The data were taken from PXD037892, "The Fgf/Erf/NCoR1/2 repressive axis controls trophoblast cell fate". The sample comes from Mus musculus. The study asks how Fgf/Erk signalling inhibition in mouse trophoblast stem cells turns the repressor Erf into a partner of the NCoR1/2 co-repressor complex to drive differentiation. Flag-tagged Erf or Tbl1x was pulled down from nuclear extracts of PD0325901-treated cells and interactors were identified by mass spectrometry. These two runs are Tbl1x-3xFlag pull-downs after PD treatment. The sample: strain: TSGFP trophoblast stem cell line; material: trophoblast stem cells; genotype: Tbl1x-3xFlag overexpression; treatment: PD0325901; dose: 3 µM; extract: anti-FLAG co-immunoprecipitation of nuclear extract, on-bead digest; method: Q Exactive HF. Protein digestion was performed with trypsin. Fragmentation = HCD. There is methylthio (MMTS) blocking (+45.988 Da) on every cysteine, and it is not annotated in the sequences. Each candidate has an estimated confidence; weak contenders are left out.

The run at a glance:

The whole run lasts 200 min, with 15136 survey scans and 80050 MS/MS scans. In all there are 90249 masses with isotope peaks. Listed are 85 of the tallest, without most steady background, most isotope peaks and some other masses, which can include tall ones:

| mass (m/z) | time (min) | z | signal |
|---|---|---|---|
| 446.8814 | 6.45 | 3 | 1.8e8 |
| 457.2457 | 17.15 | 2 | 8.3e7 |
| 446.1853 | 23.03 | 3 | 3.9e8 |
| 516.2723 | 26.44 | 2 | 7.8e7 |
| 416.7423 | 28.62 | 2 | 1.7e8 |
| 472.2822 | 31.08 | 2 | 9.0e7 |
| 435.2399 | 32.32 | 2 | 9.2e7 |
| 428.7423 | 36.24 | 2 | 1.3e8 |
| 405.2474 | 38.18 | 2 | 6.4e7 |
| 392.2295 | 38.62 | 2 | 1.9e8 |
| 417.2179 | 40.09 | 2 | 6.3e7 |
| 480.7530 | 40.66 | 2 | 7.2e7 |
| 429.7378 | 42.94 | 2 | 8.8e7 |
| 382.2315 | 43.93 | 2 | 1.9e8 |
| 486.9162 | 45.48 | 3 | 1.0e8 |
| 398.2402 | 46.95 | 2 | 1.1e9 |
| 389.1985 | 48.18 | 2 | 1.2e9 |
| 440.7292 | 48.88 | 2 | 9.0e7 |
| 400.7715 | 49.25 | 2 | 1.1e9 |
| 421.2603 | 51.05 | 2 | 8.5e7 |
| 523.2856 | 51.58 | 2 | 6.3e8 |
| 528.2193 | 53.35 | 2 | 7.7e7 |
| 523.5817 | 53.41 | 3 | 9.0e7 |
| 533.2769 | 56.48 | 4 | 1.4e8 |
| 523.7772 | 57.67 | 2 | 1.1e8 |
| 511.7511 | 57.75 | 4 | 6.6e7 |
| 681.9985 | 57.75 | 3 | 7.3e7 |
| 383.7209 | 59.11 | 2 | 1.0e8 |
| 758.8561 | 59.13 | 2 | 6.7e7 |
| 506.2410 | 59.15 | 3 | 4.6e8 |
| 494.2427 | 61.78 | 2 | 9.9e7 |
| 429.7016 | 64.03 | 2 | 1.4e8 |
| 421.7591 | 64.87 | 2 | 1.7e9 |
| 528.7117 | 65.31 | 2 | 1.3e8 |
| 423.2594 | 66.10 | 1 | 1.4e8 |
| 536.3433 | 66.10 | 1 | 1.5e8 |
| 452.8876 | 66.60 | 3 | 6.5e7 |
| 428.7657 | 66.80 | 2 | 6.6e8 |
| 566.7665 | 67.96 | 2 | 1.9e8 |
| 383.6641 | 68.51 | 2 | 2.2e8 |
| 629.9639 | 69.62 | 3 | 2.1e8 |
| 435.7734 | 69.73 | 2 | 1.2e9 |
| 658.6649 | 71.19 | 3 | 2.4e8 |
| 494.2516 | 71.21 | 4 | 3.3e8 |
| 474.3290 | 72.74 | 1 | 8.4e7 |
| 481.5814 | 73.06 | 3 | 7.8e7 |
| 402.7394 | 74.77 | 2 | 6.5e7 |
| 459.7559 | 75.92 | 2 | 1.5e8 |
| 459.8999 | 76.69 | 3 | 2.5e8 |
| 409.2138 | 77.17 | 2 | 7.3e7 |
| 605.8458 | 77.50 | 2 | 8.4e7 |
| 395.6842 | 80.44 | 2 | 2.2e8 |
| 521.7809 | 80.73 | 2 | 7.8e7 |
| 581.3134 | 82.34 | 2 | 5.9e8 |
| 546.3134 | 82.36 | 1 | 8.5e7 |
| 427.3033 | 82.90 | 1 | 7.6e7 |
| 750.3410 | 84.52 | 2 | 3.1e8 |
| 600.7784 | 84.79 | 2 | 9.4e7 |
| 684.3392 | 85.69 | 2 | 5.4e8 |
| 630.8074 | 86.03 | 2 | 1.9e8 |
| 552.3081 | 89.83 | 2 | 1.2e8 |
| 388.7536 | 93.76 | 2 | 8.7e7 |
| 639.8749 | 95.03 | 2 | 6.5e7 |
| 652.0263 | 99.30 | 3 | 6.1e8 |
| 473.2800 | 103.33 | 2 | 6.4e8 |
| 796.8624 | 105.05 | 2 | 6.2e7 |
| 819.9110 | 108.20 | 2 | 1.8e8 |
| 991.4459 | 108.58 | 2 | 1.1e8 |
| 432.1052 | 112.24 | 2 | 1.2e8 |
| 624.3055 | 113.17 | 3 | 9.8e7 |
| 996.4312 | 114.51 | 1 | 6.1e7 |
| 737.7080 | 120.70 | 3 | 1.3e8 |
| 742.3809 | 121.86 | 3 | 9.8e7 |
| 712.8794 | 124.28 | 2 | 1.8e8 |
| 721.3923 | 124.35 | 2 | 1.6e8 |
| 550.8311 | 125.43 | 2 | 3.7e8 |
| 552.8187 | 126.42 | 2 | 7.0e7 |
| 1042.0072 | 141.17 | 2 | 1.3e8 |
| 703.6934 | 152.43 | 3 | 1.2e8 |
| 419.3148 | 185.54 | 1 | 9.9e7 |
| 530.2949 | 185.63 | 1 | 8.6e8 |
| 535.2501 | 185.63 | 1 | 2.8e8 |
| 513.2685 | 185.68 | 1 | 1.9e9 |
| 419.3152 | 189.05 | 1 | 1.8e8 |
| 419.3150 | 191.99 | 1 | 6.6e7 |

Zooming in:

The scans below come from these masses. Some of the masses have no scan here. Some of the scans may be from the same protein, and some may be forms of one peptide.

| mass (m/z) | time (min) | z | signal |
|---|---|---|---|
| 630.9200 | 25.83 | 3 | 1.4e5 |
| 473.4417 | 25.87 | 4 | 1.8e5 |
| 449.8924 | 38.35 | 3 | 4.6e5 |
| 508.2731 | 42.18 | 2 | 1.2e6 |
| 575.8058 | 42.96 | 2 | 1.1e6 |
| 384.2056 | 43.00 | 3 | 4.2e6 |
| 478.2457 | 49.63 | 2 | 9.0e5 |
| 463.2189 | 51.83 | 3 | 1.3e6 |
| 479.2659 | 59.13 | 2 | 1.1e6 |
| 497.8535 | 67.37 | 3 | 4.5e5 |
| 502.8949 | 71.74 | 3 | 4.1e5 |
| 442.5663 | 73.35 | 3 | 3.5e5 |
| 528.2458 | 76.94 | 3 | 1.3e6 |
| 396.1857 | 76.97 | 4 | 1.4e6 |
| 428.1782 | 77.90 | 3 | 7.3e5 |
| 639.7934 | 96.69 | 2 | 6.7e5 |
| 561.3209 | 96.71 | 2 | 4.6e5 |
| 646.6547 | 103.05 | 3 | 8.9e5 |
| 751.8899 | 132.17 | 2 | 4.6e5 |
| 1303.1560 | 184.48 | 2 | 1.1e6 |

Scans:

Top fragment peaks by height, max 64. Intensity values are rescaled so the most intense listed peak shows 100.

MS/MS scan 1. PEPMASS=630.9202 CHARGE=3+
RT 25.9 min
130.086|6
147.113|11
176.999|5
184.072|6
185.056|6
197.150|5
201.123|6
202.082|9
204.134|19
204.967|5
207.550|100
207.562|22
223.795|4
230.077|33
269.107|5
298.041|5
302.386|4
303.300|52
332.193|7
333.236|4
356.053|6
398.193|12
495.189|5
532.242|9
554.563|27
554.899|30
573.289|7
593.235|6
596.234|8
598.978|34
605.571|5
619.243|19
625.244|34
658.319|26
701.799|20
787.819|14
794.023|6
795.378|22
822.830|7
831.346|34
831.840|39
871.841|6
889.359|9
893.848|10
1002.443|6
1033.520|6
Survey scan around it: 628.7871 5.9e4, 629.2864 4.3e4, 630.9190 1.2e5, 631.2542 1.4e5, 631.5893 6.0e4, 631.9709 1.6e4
Interpreted peaks:
147.113	y1
204.134	y2
332.193	y3
658.319	y5
795.378	y6
398.193	y6(2+)
532.242	y8(2+)
701.799	y11(2+)
787.819	y13(2+)
831.346	y14(2+)
554.563	y14(3+)
230.077	b2
130.086	y1-NH3
822.830	y14-NH3(2+)
202.082	a2
625.244	precursor-NH3(3+)
554.899	y14(3+) iso1
831.840	y14(2+) iso1
Possible identities:
* NDSGDHSDHMHYYQGK - 0.99

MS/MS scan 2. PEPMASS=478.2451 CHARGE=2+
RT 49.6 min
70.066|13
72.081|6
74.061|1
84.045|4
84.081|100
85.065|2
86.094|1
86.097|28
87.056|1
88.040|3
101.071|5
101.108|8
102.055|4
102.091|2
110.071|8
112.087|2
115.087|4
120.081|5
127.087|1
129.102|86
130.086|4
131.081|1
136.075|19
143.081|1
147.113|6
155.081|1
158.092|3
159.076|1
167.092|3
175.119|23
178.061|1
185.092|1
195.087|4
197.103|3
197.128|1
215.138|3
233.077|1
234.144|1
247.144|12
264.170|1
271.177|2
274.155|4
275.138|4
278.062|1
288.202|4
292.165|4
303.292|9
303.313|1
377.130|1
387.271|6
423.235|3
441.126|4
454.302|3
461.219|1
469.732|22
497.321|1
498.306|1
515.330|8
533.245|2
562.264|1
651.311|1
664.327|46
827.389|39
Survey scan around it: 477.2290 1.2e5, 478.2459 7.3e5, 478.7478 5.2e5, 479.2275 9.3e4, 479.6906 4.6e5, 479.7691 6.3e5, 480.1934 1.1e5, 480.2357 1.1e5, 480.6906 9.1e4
Interpreted peaks:
175.119	y1
288.202	y2
387.271	y3
515.330	y4
664.327	y5
827.389	y6
292.165	b2
158.092	y1-NH3
271.177	y2-NH3
497.321	y4-H2O
498.306	y4-NH3
274.155	b2-H2O
275.138	b2-NH3
101.108	a1
264.170	a2
469.732	precursor-NH3(2+)
278.062	int. CQ
377.130	int. CQV
441.126	int. YCQ
72.081	immonium V
84.045	immonium Q-NH3
84.081	immonium K-NH3
86.097	immonium L/I
101.071	immonium Q
112.087	immonium R-NH3
136.075	immonium Y
Possible identities:
* KYCQVIR - 0.99

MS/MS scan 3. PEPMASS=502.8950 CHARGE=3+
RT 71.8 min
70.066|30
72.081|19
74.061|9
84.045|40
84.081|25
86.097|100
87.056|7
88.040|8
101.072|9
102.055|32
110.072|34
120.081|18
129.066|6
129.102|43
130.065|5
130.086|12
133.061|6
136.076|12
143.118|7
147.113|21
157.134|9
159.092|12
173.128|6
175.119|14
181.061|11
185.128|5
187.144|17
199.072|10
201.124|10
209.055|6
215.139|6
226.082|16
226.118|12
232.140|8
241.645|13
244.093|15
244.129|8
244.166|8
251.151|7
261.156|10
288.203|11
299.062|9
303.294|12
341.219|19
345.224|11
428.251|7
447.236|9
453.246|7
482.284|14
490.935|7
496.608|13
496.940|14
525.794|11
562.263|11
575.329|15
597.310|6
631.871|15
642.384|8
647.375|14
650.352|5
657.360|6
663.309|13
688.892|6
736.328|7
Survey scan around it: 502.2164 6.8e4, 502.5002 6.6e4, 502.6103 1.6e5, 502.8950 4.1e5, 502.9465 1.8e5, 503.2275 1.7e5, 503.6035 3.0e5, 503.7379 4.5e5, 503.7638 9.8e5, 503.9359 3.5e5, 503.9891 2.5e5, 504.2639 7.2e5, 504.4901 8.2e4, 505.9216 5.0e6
Interpreted peaks:
147.113	y1
74.061	y1(2+)
261.156	y2
447.236	y3
562.263	y4
663.309	y5
244.093	b2
129.102	y1-H2O
130.086	y1-NH3
244.129	y2-NH3
226.082	b2-H2O
102.055	a1
84.045	immonium E-H2O
84.081	immonium K-NH3
86.097	immonium L/I
87.056	immonium N
88.040	immonium D
159.092	immonium W
Possible identities:
* ENEDDKLTDWNK - 0.99

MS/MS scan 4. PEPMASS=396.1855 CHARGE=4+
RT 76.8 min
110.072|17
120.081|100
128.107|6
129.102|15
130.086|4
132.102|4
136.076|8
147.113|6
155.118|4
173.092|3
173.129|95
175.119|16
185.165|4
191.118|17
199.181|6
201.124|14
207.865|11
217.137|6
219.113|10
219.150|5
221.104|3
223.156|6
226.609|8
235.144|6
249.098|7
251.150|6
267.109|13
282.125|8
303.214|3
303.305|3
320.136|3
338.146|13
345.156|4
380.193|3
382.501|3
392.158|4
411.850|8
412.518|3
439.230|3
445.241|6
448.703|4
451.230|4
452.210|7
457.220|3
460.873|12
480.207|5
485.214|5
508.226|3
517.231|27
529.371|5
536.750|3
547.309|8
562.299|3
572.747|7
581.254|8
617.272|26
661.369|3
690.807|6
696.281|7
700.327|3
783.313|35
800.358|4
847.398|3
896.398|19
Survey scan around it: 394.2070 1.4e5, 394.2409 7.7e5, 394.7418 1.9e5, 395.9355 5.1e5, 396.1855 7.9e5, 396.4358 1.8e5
Interpreted peaks:
175.119	y1
303.214	y2
452.210	y3
226.609	y3(2+)
581.254	y4
696.281	y5
783.313	y6
392.158	y6(2+)
896.398	y7
448.703	y7(2+)
517.231	y8(2+)
345.156	y8(3+)
617.272	y10(2+)
411.850	y10(3+)
690.807	y11(2+)
460.873	y11(3+)
201.124	b2
282.125	y4-H2O(2+)
508.226	y8-H2O(2+)
572.747	y9-H2O(2+)
173.129	a2
191.118	int. FA-CO
219.113	int. FA
223.156	int. HI-CO
249.098	int. EH-H2O
251.150	int. HI
267.109	int. EH
320.136	int. AEH-H2O
338.146	int. AEH
380.193	int. EHI
451.230	int. AEHI
485.214	int. FAEH
110.072	immonium H
120.081	immonium F
Possible identities:
* TVFAEHISDECKR as its M+1 isotope - 0.99

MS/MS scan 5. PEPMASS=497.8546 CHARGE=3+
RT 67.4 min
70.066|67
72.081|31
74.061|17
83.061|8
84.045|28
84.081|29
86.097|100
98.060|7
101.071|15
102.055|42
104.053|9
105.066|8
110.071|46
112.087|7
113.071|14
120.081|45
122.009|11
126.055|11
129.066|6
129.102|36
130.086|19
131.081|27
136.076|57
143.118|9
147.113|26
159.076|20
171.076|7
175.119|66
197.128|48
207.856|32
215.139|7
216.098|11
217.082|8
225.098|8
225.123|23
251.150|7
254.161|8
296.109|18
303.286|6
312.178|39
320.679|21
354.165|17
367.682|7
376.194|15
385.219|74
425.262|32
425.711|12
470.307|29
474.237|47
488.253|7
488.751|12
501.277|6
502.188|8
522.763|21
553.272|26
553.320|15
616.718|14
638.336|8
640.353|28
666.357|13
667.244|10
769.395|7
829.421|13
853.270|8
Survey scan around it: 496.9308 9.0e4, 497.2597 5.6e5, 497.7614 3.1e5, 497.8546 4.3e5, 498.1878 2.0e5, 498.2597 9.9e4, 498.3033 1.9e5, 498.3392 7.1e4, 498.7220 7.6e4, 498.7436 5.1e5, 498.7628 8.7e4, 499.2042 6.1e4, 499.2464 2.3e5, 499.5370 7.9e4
Interpreted peaks:
147.113	y1
74.061	y1(2+)
296.109	y2
853.270	y7
616.718	y11(2+)
667.244	y12(2+)
159.076	b2
129.102	y1-H2O
130.086	y1-NH3
131.081	a2
84.045	immonium Q-NH3
84.081	immonium K-NH3
101.071	immonium Q
110.071	immonium H
120.081	immonium F
Possible identities:
* ASTGGHQSSCSFCK - 0.90

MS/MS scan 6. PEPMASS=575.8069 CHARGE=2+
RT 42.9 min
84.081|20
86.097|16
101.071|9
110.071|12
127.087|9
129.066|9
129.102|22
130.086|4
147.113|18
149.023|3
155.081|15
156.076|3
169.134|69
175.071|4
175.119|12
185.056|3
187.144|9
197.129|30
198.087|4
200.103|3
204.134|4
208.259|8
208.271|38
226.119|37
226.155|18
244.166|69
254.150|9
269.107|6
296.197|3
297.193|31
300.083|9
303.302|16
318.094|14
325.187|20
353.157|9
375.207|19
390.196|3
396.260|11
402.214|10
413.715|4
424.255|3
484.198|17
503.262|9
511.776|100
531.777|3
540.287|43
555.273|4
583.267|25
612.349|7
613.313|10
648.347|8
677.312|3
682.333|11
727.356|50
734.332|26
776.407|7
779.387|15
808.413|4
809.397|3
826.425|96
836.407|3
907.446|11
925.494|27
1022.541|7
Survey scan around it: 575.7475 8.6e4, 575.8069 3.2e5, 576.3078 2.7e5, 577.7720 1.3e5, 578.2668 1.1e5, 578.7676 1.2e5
Interpreted peaks:
147.113	y1
244.166	y2
375.207	y3
613.313	y5
727.356	y6
826.425	y7
413.715	y7(2+)
925.494	y8
1022.541	y9
511.776	y9(2+)
540.287	y10(2+)
129.066	b2
226.119	b3
325.187	b4
424.255	b5
776.407	b8
907.446	b9
129.102	y1-H2O
130.086	y1-NH3
226.155	y2-H2O
808.413	y7-H2O
809.397	y7-NH3
503.262	y9-NH3(2+)
531.777	y10-NH3(2+)
101.071	a2
297.193	a4
396.260	a5
127.087	int. GP-CO
155.081	int. GP
169.134	int. PV-CO
197.129	int. PV
254.150	int. GPV
269.107	int. HM
296.197	int. PVV
353.157	int. NTH
484.198	int. NTHM
648.347	int. PVVNTH
84.081	immonium K-NH3
110.071	immonium H
Possible identities:
* AGPVVNTHMPK - 0.99

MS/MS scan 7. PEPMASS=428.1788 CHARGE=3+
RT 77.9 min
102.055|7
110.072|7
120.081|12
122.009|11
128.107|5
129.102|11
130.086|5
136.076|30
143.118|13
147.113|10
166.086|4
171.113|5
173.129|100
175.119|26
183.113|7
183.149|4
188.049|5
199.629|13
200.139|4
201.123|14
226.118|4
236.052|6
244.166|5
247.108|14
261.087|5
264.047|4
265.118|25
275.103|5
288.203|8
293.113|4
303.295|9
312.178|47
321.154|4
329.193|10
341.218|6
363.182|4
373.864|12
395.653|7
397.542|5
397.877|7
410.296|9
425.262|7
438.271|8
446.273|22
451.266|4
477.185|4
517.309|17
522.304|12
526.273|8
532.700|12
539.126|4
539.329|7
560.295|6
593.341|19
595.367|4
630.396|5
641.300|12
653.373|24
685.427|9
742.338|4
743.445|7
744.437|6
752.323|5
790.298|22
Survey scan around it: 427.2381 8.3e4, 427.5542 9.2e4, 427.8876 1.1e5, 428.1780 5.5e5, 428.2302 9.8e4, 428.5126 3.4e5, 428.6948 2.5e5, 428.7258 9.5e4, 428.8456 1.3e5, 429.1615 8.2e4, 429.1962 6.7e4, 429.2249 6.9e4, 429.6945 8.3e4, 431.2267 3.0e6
Interpreted peaks:
175.119	y1
312.178	y2
526.273	y4
641.300	y5
321.154	y5(2+)
790.298	y6
395.653	y6(2+)
477.185	y7(2+)
201.123	b2
532.700	y8-H2O(2+)
183.113	b2-H2O
173.129	a2
265.118	int. EY-CO
275.103	int. EY-H2O
293.113	int. EY
102.055	immonium E
110.072	immonium H
136.076	immonium Y
Possible identities:
* SIEYCDVDHR - 0.99
Likely co-fragmented peptide: RATPINLASAIR (3+, m/z 428.26): y2 288.203, b3 329.193, y4 446.273, y5 517.309, b5 539.329, y6 630.396, b6 653.373, y7 744.437

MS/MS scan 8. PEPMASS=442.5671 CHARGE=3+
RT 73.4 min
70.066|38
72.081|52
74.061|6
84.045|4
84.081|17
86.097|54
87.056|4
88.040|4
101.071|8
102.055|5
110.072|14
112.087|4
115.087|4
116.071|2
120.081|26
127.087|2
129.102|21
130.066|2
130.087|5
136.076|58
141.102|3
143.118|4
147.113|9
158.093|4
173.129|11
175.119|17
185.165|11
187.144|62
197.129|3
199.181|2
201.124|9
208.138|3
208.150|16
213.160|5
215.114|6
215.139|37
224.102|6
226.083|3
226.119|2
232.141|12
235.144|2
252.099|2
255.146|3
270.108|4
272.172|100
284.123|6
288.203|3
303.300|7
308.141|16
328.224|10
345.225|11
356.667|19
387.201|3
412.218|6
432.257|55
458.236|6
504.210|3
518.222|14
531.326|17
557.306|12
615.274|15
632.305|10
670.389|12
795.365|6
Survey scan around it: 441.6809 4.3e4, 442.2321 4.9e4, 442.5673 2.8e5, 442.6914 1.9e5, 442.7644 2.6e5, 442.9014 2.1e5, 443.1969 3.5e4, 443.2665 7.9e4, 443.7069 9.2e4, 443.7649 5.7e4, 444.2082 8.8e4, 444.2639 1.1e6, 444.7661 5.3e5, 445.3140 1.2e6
Interpreted peaks:
175.119	y1
232.141	y2
345.225	y3
432.257	y4
531.326	y5
412.218	b4
632.305	b6
795.365	b7
158.093	y1-NH3
215.114	y2-NH3
615.274	b6-NH3
308.141	b6-NH3(2+)
173.129	int. SL-CO
201.124	int. SL
284.123	int. PAD
504.210	int. PADYG
70.066	immonium P
72.081	immonium V
84.081	immonium K-NH3
86.097	immonium L/I
88.040	immonium D
112.087	immonium R-NH3
136.076	immonium Y
Possible identities:
* KPADYGYVSLGR - 0.99

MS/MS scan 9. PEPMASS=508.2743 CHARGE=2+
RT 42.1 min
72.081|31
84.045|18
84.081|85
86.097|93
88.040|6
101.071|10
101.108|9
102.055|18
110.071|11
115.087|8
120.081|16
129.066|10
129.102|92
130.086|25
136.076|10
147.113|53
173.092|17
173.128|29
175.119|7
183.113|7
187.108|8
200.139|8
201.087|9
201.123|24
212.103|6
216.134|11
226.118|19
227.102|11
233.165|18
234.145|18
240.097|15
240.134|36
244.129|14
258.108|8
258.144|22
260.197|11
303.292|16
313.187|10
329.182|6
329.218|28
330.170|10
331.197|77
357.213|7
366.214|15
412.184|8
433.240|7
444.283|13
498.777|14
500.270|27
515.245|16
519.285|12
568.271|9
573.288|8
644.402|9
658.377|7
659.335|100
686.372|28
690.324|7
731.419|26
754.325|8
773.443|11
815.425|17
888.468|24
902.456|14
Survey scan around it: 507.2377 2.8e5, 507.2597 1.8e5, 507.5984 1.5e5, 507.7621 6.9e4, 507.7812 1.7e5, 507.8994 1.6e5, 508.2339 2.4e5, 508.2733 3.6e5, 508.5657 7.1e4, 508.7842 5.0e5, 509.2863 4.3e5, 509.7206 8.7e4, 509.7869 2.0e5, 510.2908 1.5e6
Interpreted peaks:
147.113	y1
433.240	y4
659.335	y6
330.170	y6(2+)
815.425	y8
902.456	y9
201.123	b2
258.144	b3
357.213	b4
129.102	y1-H2O
130.086	y1-NH3
183.113	b2-H2O
240.134	b3-H2O
173.128	a2
329.218	a4
412.184	int. PENA
72.081	immonium V
84.045	immonium E-H2O
84.081	immonium K-NH3
86.097	immonium L/I
101.108	immonium K
102.055	immonium E
Possible identities:
* LSGVPENATK - 0.99
Likely co-fragmented peptide: KDESLLPSK (2+, m/z 508.78): y2 234.145, b2 244.129, y3 331.197, y4 444.283, b5 573.288, b6 686.372, y7 773.443, y8 888.468

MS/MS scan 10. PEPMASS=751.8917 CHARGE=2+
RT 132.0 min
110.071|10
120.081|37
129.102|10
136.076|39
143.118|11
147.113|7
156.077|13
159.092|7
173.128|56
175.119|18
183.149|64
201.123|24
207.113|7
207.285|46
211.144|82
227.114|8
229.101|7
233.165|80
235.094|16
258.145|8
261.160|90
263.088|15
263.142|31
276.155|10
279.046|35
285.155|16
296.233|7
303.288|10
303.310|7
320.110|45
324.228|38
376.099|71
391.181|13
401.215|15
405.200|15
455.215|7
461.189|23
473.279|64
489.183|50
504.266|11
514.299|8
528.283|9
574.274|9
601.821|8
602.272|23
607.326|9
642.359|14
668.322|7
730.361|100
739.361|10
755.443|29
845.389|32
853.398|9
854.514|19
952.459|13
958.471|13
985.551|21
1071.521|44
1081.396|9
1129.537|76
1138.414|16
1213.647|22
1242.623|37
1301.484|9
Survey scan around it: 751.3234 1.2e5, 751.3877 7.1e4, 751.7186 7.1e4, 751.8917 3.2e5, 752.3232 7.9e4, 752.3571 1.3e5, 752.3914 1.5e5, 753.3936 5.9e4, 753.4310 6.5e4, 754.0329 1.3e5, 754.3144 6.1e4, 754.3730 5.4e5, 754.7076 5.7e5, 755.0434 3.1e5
Interpreted peaks:
147.113	y1
276.155	y2
391.181	y3
504.266	y4
730.361	y6
845.389	y7
958.471	y8
1129.537	y10
1242.623	y11
261.160	b2
129.102	y1-H2O
258.145	y2-H2O
528.283	b5-NH3
233.165	a2
285.155	int. IGN
455.215	int. LDPE
120.081	immonium F
Possible identities:
* IFIGNLDPEIDEK - 0.99

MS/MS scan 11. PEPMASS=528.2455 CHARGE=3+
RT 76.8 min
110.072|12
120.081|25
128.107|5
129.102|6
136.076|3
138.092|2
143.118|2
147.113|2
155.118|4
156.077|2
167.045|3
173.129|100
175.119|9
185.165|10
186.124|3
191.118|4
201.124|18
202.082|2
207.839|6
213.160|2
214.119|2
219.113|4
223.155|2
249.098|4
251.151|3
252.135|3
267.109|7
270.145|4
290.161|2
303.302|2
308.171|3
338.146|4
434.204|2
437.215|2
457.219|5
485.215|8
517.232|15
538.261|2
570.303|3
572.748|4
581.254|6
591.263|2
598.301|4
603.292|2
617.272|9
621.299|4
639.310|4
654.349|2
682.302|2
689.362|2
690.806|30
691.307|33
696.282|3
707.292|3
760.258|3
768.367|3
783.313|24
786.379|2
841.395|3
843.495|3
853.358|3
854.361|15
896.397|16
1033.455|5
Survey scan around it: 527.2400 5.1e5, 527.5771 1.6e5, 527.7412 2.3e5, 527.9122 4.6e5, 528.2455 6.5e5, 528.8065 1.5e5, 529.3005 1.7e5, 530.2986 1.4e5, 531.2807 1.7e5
Interpreted peaks:
175.119	y1
581.254	y4
696.282	y5
783.313	y6
896.397	y7
1033.455	y8
517.232	y8(2+)
617.272	y10(2+)
690.806	y11(2+)
201.124	b2
434.204	y3-H2O
572.748	y9-H2O(2+)
173.129	a2
191.118	int. FA-CO
219.113	int. FA
223.155	int. HI-CO
249.098	int. EH-H2O
251.151	int. HI
267.109	int. EH
338.146	int. AEH
485.215	int. FAEH
110.072	immonium H
120.081	immonium F
691.307	y11(2+) iso1
Possible identities:
* TVFAEHISDECKR as its M+2 isotope - 0.99

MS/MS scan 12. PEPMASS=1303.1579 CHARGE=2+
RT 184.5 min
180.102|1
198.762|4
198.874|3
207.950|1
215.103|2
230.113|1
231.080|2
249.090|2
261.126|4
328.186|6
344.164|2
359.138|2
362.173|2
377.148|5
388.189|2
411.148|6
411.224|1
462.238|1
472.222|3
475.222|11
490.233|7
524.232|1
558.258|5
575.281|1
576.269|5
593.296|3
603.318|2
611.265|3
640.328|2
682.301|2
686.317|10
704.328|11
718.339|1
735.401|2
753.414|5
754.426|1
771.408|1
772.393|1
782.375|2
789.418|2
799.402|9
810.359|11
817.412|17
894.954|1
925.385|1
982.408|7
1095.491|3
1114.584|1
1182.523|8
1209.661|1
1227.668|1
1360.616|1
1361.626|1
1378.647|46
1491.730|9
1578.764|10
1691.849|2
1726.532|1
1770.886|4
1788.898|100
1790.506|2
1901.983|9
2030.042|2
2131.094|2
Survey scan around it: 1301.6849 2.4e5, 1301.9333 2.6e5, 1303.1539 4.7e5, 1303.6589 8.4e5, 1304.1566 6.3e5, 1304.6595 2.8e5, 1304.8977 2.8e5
Interpreted peaks: no ion series assigned
Possible identities: unidentified

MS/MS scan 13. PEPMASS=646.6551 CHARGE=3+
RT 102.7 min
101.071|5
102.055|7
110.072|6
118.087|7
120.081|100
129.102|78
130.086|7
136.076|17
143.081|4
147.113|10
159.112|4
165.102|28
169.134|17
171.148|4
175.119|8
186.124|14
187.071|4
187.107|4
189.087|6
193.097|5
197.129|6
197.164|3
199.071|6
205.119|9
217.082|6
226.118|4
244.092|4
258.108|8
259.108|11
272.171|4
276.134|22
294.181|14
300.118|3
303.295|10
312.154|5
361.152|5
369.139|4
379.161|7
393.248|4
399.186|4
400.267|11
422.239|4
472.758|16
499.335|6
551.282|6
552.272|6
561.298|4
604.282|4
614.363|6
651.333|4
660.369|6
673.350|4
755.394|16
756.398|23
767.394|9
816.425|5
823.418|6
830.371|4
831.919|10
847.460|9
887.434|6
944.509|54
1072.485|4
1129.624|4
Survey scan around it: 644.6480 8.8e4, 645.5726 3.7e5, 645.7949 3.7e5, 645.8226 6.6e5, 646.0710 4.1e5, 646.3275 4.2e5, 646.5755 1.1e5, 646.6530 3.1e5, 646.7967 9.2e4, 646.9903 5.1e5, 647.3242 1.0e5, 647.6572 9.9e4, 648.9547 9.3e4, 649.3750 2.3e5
Interpreted peaks:
147.113	y1
294.181	y2
393.248	y3
197.129	y3(2+)
847.460	y7
944.509	y8
472.758	y8(2+)
1129.624	y10
673.350	y12(2+)
767.394	y14(2+)
831.919	y15(2+)
276.134	b2
129.102	y1-H2O
130.086	y1-NH3
259.108	b2-NH3
186.124	int. GK
187.071	int. EG
189.087	int. ST
199.071	int. ES-H2O
217.082	int. ES
258.108	int. QE
651.333	int. PPLEDV
101.071	immonium Q
102.055	immonium E
120.081	immonium F
Possible identities:
* FQESTSEGKPPLEDVFK - 0.99

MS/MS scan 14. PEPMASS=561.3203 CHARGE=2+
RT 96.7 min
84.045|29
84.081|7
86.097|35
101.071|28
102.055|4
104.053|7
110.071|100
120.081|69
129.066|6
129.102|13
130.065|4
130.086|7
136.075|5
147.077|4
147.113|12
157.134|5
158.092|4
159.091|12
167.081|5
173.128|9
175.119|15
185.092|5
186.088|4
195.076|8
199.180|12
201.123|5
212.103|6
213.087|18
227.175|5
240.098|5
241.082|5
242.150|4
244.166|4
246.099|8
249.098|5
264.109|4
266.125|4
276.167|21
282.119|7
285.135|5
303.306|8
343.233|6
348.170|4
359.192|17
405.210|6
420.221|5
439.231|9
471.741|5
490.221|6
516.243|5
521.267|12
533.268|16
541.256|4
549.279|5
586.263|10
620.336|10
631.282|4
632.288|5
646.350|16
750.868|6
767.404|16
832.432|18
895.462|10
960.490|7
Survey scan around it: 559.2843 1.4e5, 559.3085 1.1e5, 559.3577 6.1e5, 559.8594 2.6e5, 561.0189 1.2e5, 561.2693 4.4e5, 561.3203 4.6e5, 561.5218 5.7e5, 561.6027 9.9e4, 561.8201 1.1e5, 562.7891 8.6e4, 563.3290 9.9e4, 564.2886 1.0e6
Interpreted peaks:
175.119	y1
420.221	y4
521.267	y5
620.336	y6
767.404	y7
895.462	y8
227.175	b2
158.092	y1-NH3
439.231	y8-H2O(2+)
199.180	a2
359.192	int. VTGT
405.210	int. FVTG
84.045	immonium Q-NH3
86.097	immonium L/I
101.071	immonium Q
120.081	immonium F
Possible identities:
* LLQFVTGTSR - 0.70
* LLQFVTGSTR - 0.20

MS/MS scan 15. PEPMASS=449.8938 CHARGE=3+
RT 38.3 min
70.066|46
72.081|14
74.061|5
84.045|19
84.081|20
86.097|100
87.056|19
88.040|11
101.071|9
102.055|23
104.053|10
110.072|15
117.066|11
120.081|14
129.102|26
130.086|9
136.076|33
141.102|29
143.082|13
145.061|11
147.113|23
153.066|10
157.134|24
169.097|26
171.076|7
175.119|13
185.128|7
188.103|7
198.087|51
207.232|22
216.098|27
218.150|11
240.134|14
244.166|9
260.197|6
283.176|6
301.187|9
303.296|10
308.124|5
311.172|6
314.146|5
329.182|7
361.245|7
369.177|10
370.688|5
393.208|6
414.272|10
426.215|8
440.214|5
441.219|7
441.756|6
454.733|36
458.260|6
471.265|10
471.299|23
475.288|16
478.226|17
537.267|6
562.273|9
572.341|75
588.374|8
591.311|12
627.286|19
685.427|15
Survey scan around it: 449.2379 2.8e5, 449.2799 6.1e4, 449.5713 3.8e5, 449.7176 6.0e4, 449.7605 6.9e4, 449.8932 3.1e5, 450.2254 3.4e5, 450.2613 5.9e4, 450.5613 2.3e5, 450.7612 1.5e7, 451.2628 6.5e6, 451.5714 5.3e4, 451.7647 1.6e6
Interpreted peaks:
175.119	y1
441.219	y3
627.286	y5
314.146	y5(2+)
370.688	y6(2+)
454.733	y8(2+)
426.215	y12(3+)
169.097	b2
240.134	b3
311.172	b4
440.214	b5
537.267	b6
141.102	a2
283.176	a4
369.177	int. PAAE
70.066	immonium P
84.045	immonium E-H2O
86.097	immonium L/I
102.055	immonium E
110.072	immonium H
Possible identities:
* APAAEPAIGEHER - 0.99
Likely co-fragmented peptide: GSAITGPVAK (2+, m/z 450.76): b2 145.061, y1 147.113, b3 216.098, y2 218.150, b4 329.182, y4 414.272, y6 572.341, y7 685.427

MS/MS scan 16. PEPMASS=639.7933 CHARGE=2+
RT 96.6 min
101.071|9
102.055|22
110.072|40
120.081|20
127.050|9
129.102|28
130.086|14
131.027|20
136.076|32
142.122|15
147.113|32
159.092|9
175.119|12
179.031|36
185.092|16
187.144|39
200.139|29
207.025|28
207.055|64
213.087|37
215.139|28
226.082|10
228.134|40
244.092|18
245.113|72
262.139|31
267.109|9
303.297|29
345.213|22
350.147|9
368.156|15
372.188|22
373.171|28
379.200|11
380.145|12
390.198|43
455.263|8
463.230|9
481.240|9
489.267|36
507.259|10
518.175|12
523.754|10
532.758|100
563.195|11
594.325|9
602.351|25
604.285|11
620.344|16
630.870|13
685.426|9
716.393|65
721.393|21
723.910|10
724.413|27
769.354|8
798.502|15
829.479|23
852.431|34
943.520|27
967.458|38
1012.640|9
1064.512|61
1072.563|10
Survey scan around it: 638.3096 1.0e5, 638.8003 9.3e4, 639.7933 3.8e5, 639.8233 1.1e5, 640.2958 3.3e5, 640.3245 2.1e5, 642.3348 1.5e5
Interpreted peaks:
147.113	y1
262.139	y2
390.198	y3
489.267	y4
602.351	y5
716.393	y6
829.479	y7
943.520	y8
1072.563	y9
207.025	b2
563.195	b5
129.102	y1-H2O
130.086	y1-NH3
245.113	y2-NH3
372.188	y3-H2O
373.171	y3-NH3
179.031	a2
455.263	int. NLNL
101.071	immonium Q
102.055	immonium E
Possible identities:
* GCENLNLVQDK - 0.99
Likely co-fragmented peptide: ITPDMTLQTMK (2+, m/z 639.83): b2 215.139, y3 379.200, y4 507.259, y5 620.344, y6 721.393, y7 852.431, y8 967.458, y9 1064.512

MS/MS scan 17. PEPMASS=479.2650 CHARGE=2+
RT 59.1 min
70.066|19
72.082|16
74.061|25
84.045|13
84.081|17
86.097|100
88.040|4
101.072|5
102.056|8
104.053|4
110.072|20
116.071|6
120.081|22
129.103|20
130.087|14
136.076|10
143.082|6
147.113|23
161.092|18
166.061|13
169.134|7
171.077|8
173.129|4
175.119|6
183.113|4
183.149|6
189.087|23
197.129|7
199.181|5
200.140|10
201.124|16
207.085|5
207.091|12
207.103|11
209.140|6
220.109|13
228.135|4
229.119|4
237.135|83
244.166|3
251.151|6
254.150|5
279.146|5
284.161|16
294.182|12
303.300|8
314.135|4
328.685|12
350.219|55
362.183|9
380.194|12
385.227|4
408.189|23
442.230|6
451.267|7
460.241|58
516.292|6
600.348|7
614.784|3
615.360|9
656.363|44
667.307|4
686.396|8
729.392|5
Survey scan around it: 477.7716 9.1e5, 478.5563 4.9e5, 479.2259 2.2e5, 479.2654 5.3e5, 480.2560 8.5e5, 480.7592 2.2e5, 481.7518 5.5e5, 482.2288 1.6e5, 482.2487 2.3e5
Interpreted peaks:
147.113	y1
460.241	y4
656.363	y6
328.685	y6(2+)
385.227	y7(2+)
189.087	b2
129.103	y1-H2O
130.087	y1-NH3
442.230	y4-H2O
171.077	b2-H2O
284.161	b3-H2O
74.061	a1
161.092	a2
169.134	int. PV-CO
173.129	int. SI-CO
183.113	int. SI-H2O
197.129	int. PV
201.124	int. SI
294.182	int. PVP
314.135	int. PSE
70.066	immonium P
72.082	immonium V
84.045	immonium E-H2O
84.081	immonium K-NH3
86.097	immonium L/I
102.056	immonium E
Possible identities:
* TSIPVPSEK - 0.98

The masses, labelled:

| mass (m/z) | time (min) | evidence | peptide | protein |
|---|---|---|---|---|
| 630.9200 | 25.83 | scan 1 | NDSGDHSDHMHYYQGK | Rbm6 |
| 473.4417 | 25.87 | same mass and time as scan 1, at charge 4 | NDSGDHSDHMHYYQGK | Rbm6 |
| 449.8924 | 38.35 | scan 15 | APAAEPAIGEHER | Cebpb |
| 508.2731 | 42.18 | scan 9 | LSGVPENATK | Rbm6 |
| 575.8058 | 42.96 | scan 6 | AGPVVNTHMPK | Sf3b4 |
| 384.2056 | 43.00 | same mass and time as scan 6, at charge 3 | AGPVVNTHMPK | Sf3b4 |
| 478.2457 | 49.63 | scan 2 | KYCQVIR | Rpl3 |
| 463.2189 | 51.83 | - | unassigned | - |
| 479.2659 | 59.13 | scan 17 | TSIPVPSEK | Rbm6 |
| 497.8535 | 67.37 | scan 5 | ASTGGHQSSCSFCK | Rbm6 |
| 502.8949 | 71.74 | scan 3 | ENEDDKLTDWNK | Rbm6 |
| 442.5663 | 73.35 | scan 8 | KPADYGYVSLGR | Cebpb |
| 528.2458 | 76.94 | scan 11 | TVFAEHISDECKR as its M+2 isotope | Rpl3 |
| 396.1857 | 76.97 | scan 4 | TVFAEHISDECKR as its M+1 isotope | Rpl3 |
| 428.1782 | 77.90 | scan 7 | SIEYCDVDHR | Rbm6 |
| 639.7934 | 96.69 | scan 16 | GCENLNLVQDK | Nufip2 |
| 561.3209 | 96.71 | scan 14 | LLQFVTGTSR (uncertain) | - |
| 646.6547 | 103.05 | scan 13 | FQESTSEGKPPLEDVFK | Rbm6 |
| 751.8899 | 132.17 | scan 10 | IFIGNLDPEIDEK | Sf3b4 |
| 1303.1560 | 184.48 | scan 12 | unassigned | - |

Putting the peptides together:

- Scans 1, 3, 5, 7, 9, 13 and 17: 7 peptides of RNA binding motif protein 6 (Rbm6, S4R1W5). These scans cover residues 403-412, 460-469, 547-560, 579-587, 741-756, 860-876 and 938-949 of its 1118 residues.
- Scans 2, 4 and 11: 2 peptides of Large ribosomal subunit protein uL3 (Rpl3, P27659). These scans cover residues 104-116 and 155-161 of its 403 residues.
- Scans 6 and 10: 2 peptides of Splicing factor 3B subunit 4 (Sf3b4, Q8QZY9). These scans cover residues 36-46 and 102-114 of its 424 residues.
- Scans 8 and 15: 2 peptides of CCAAT/enhancer-binding protein beta (Cebpb, P28033). These scans cover residues 47-59 and 102-113 of its 296 residues.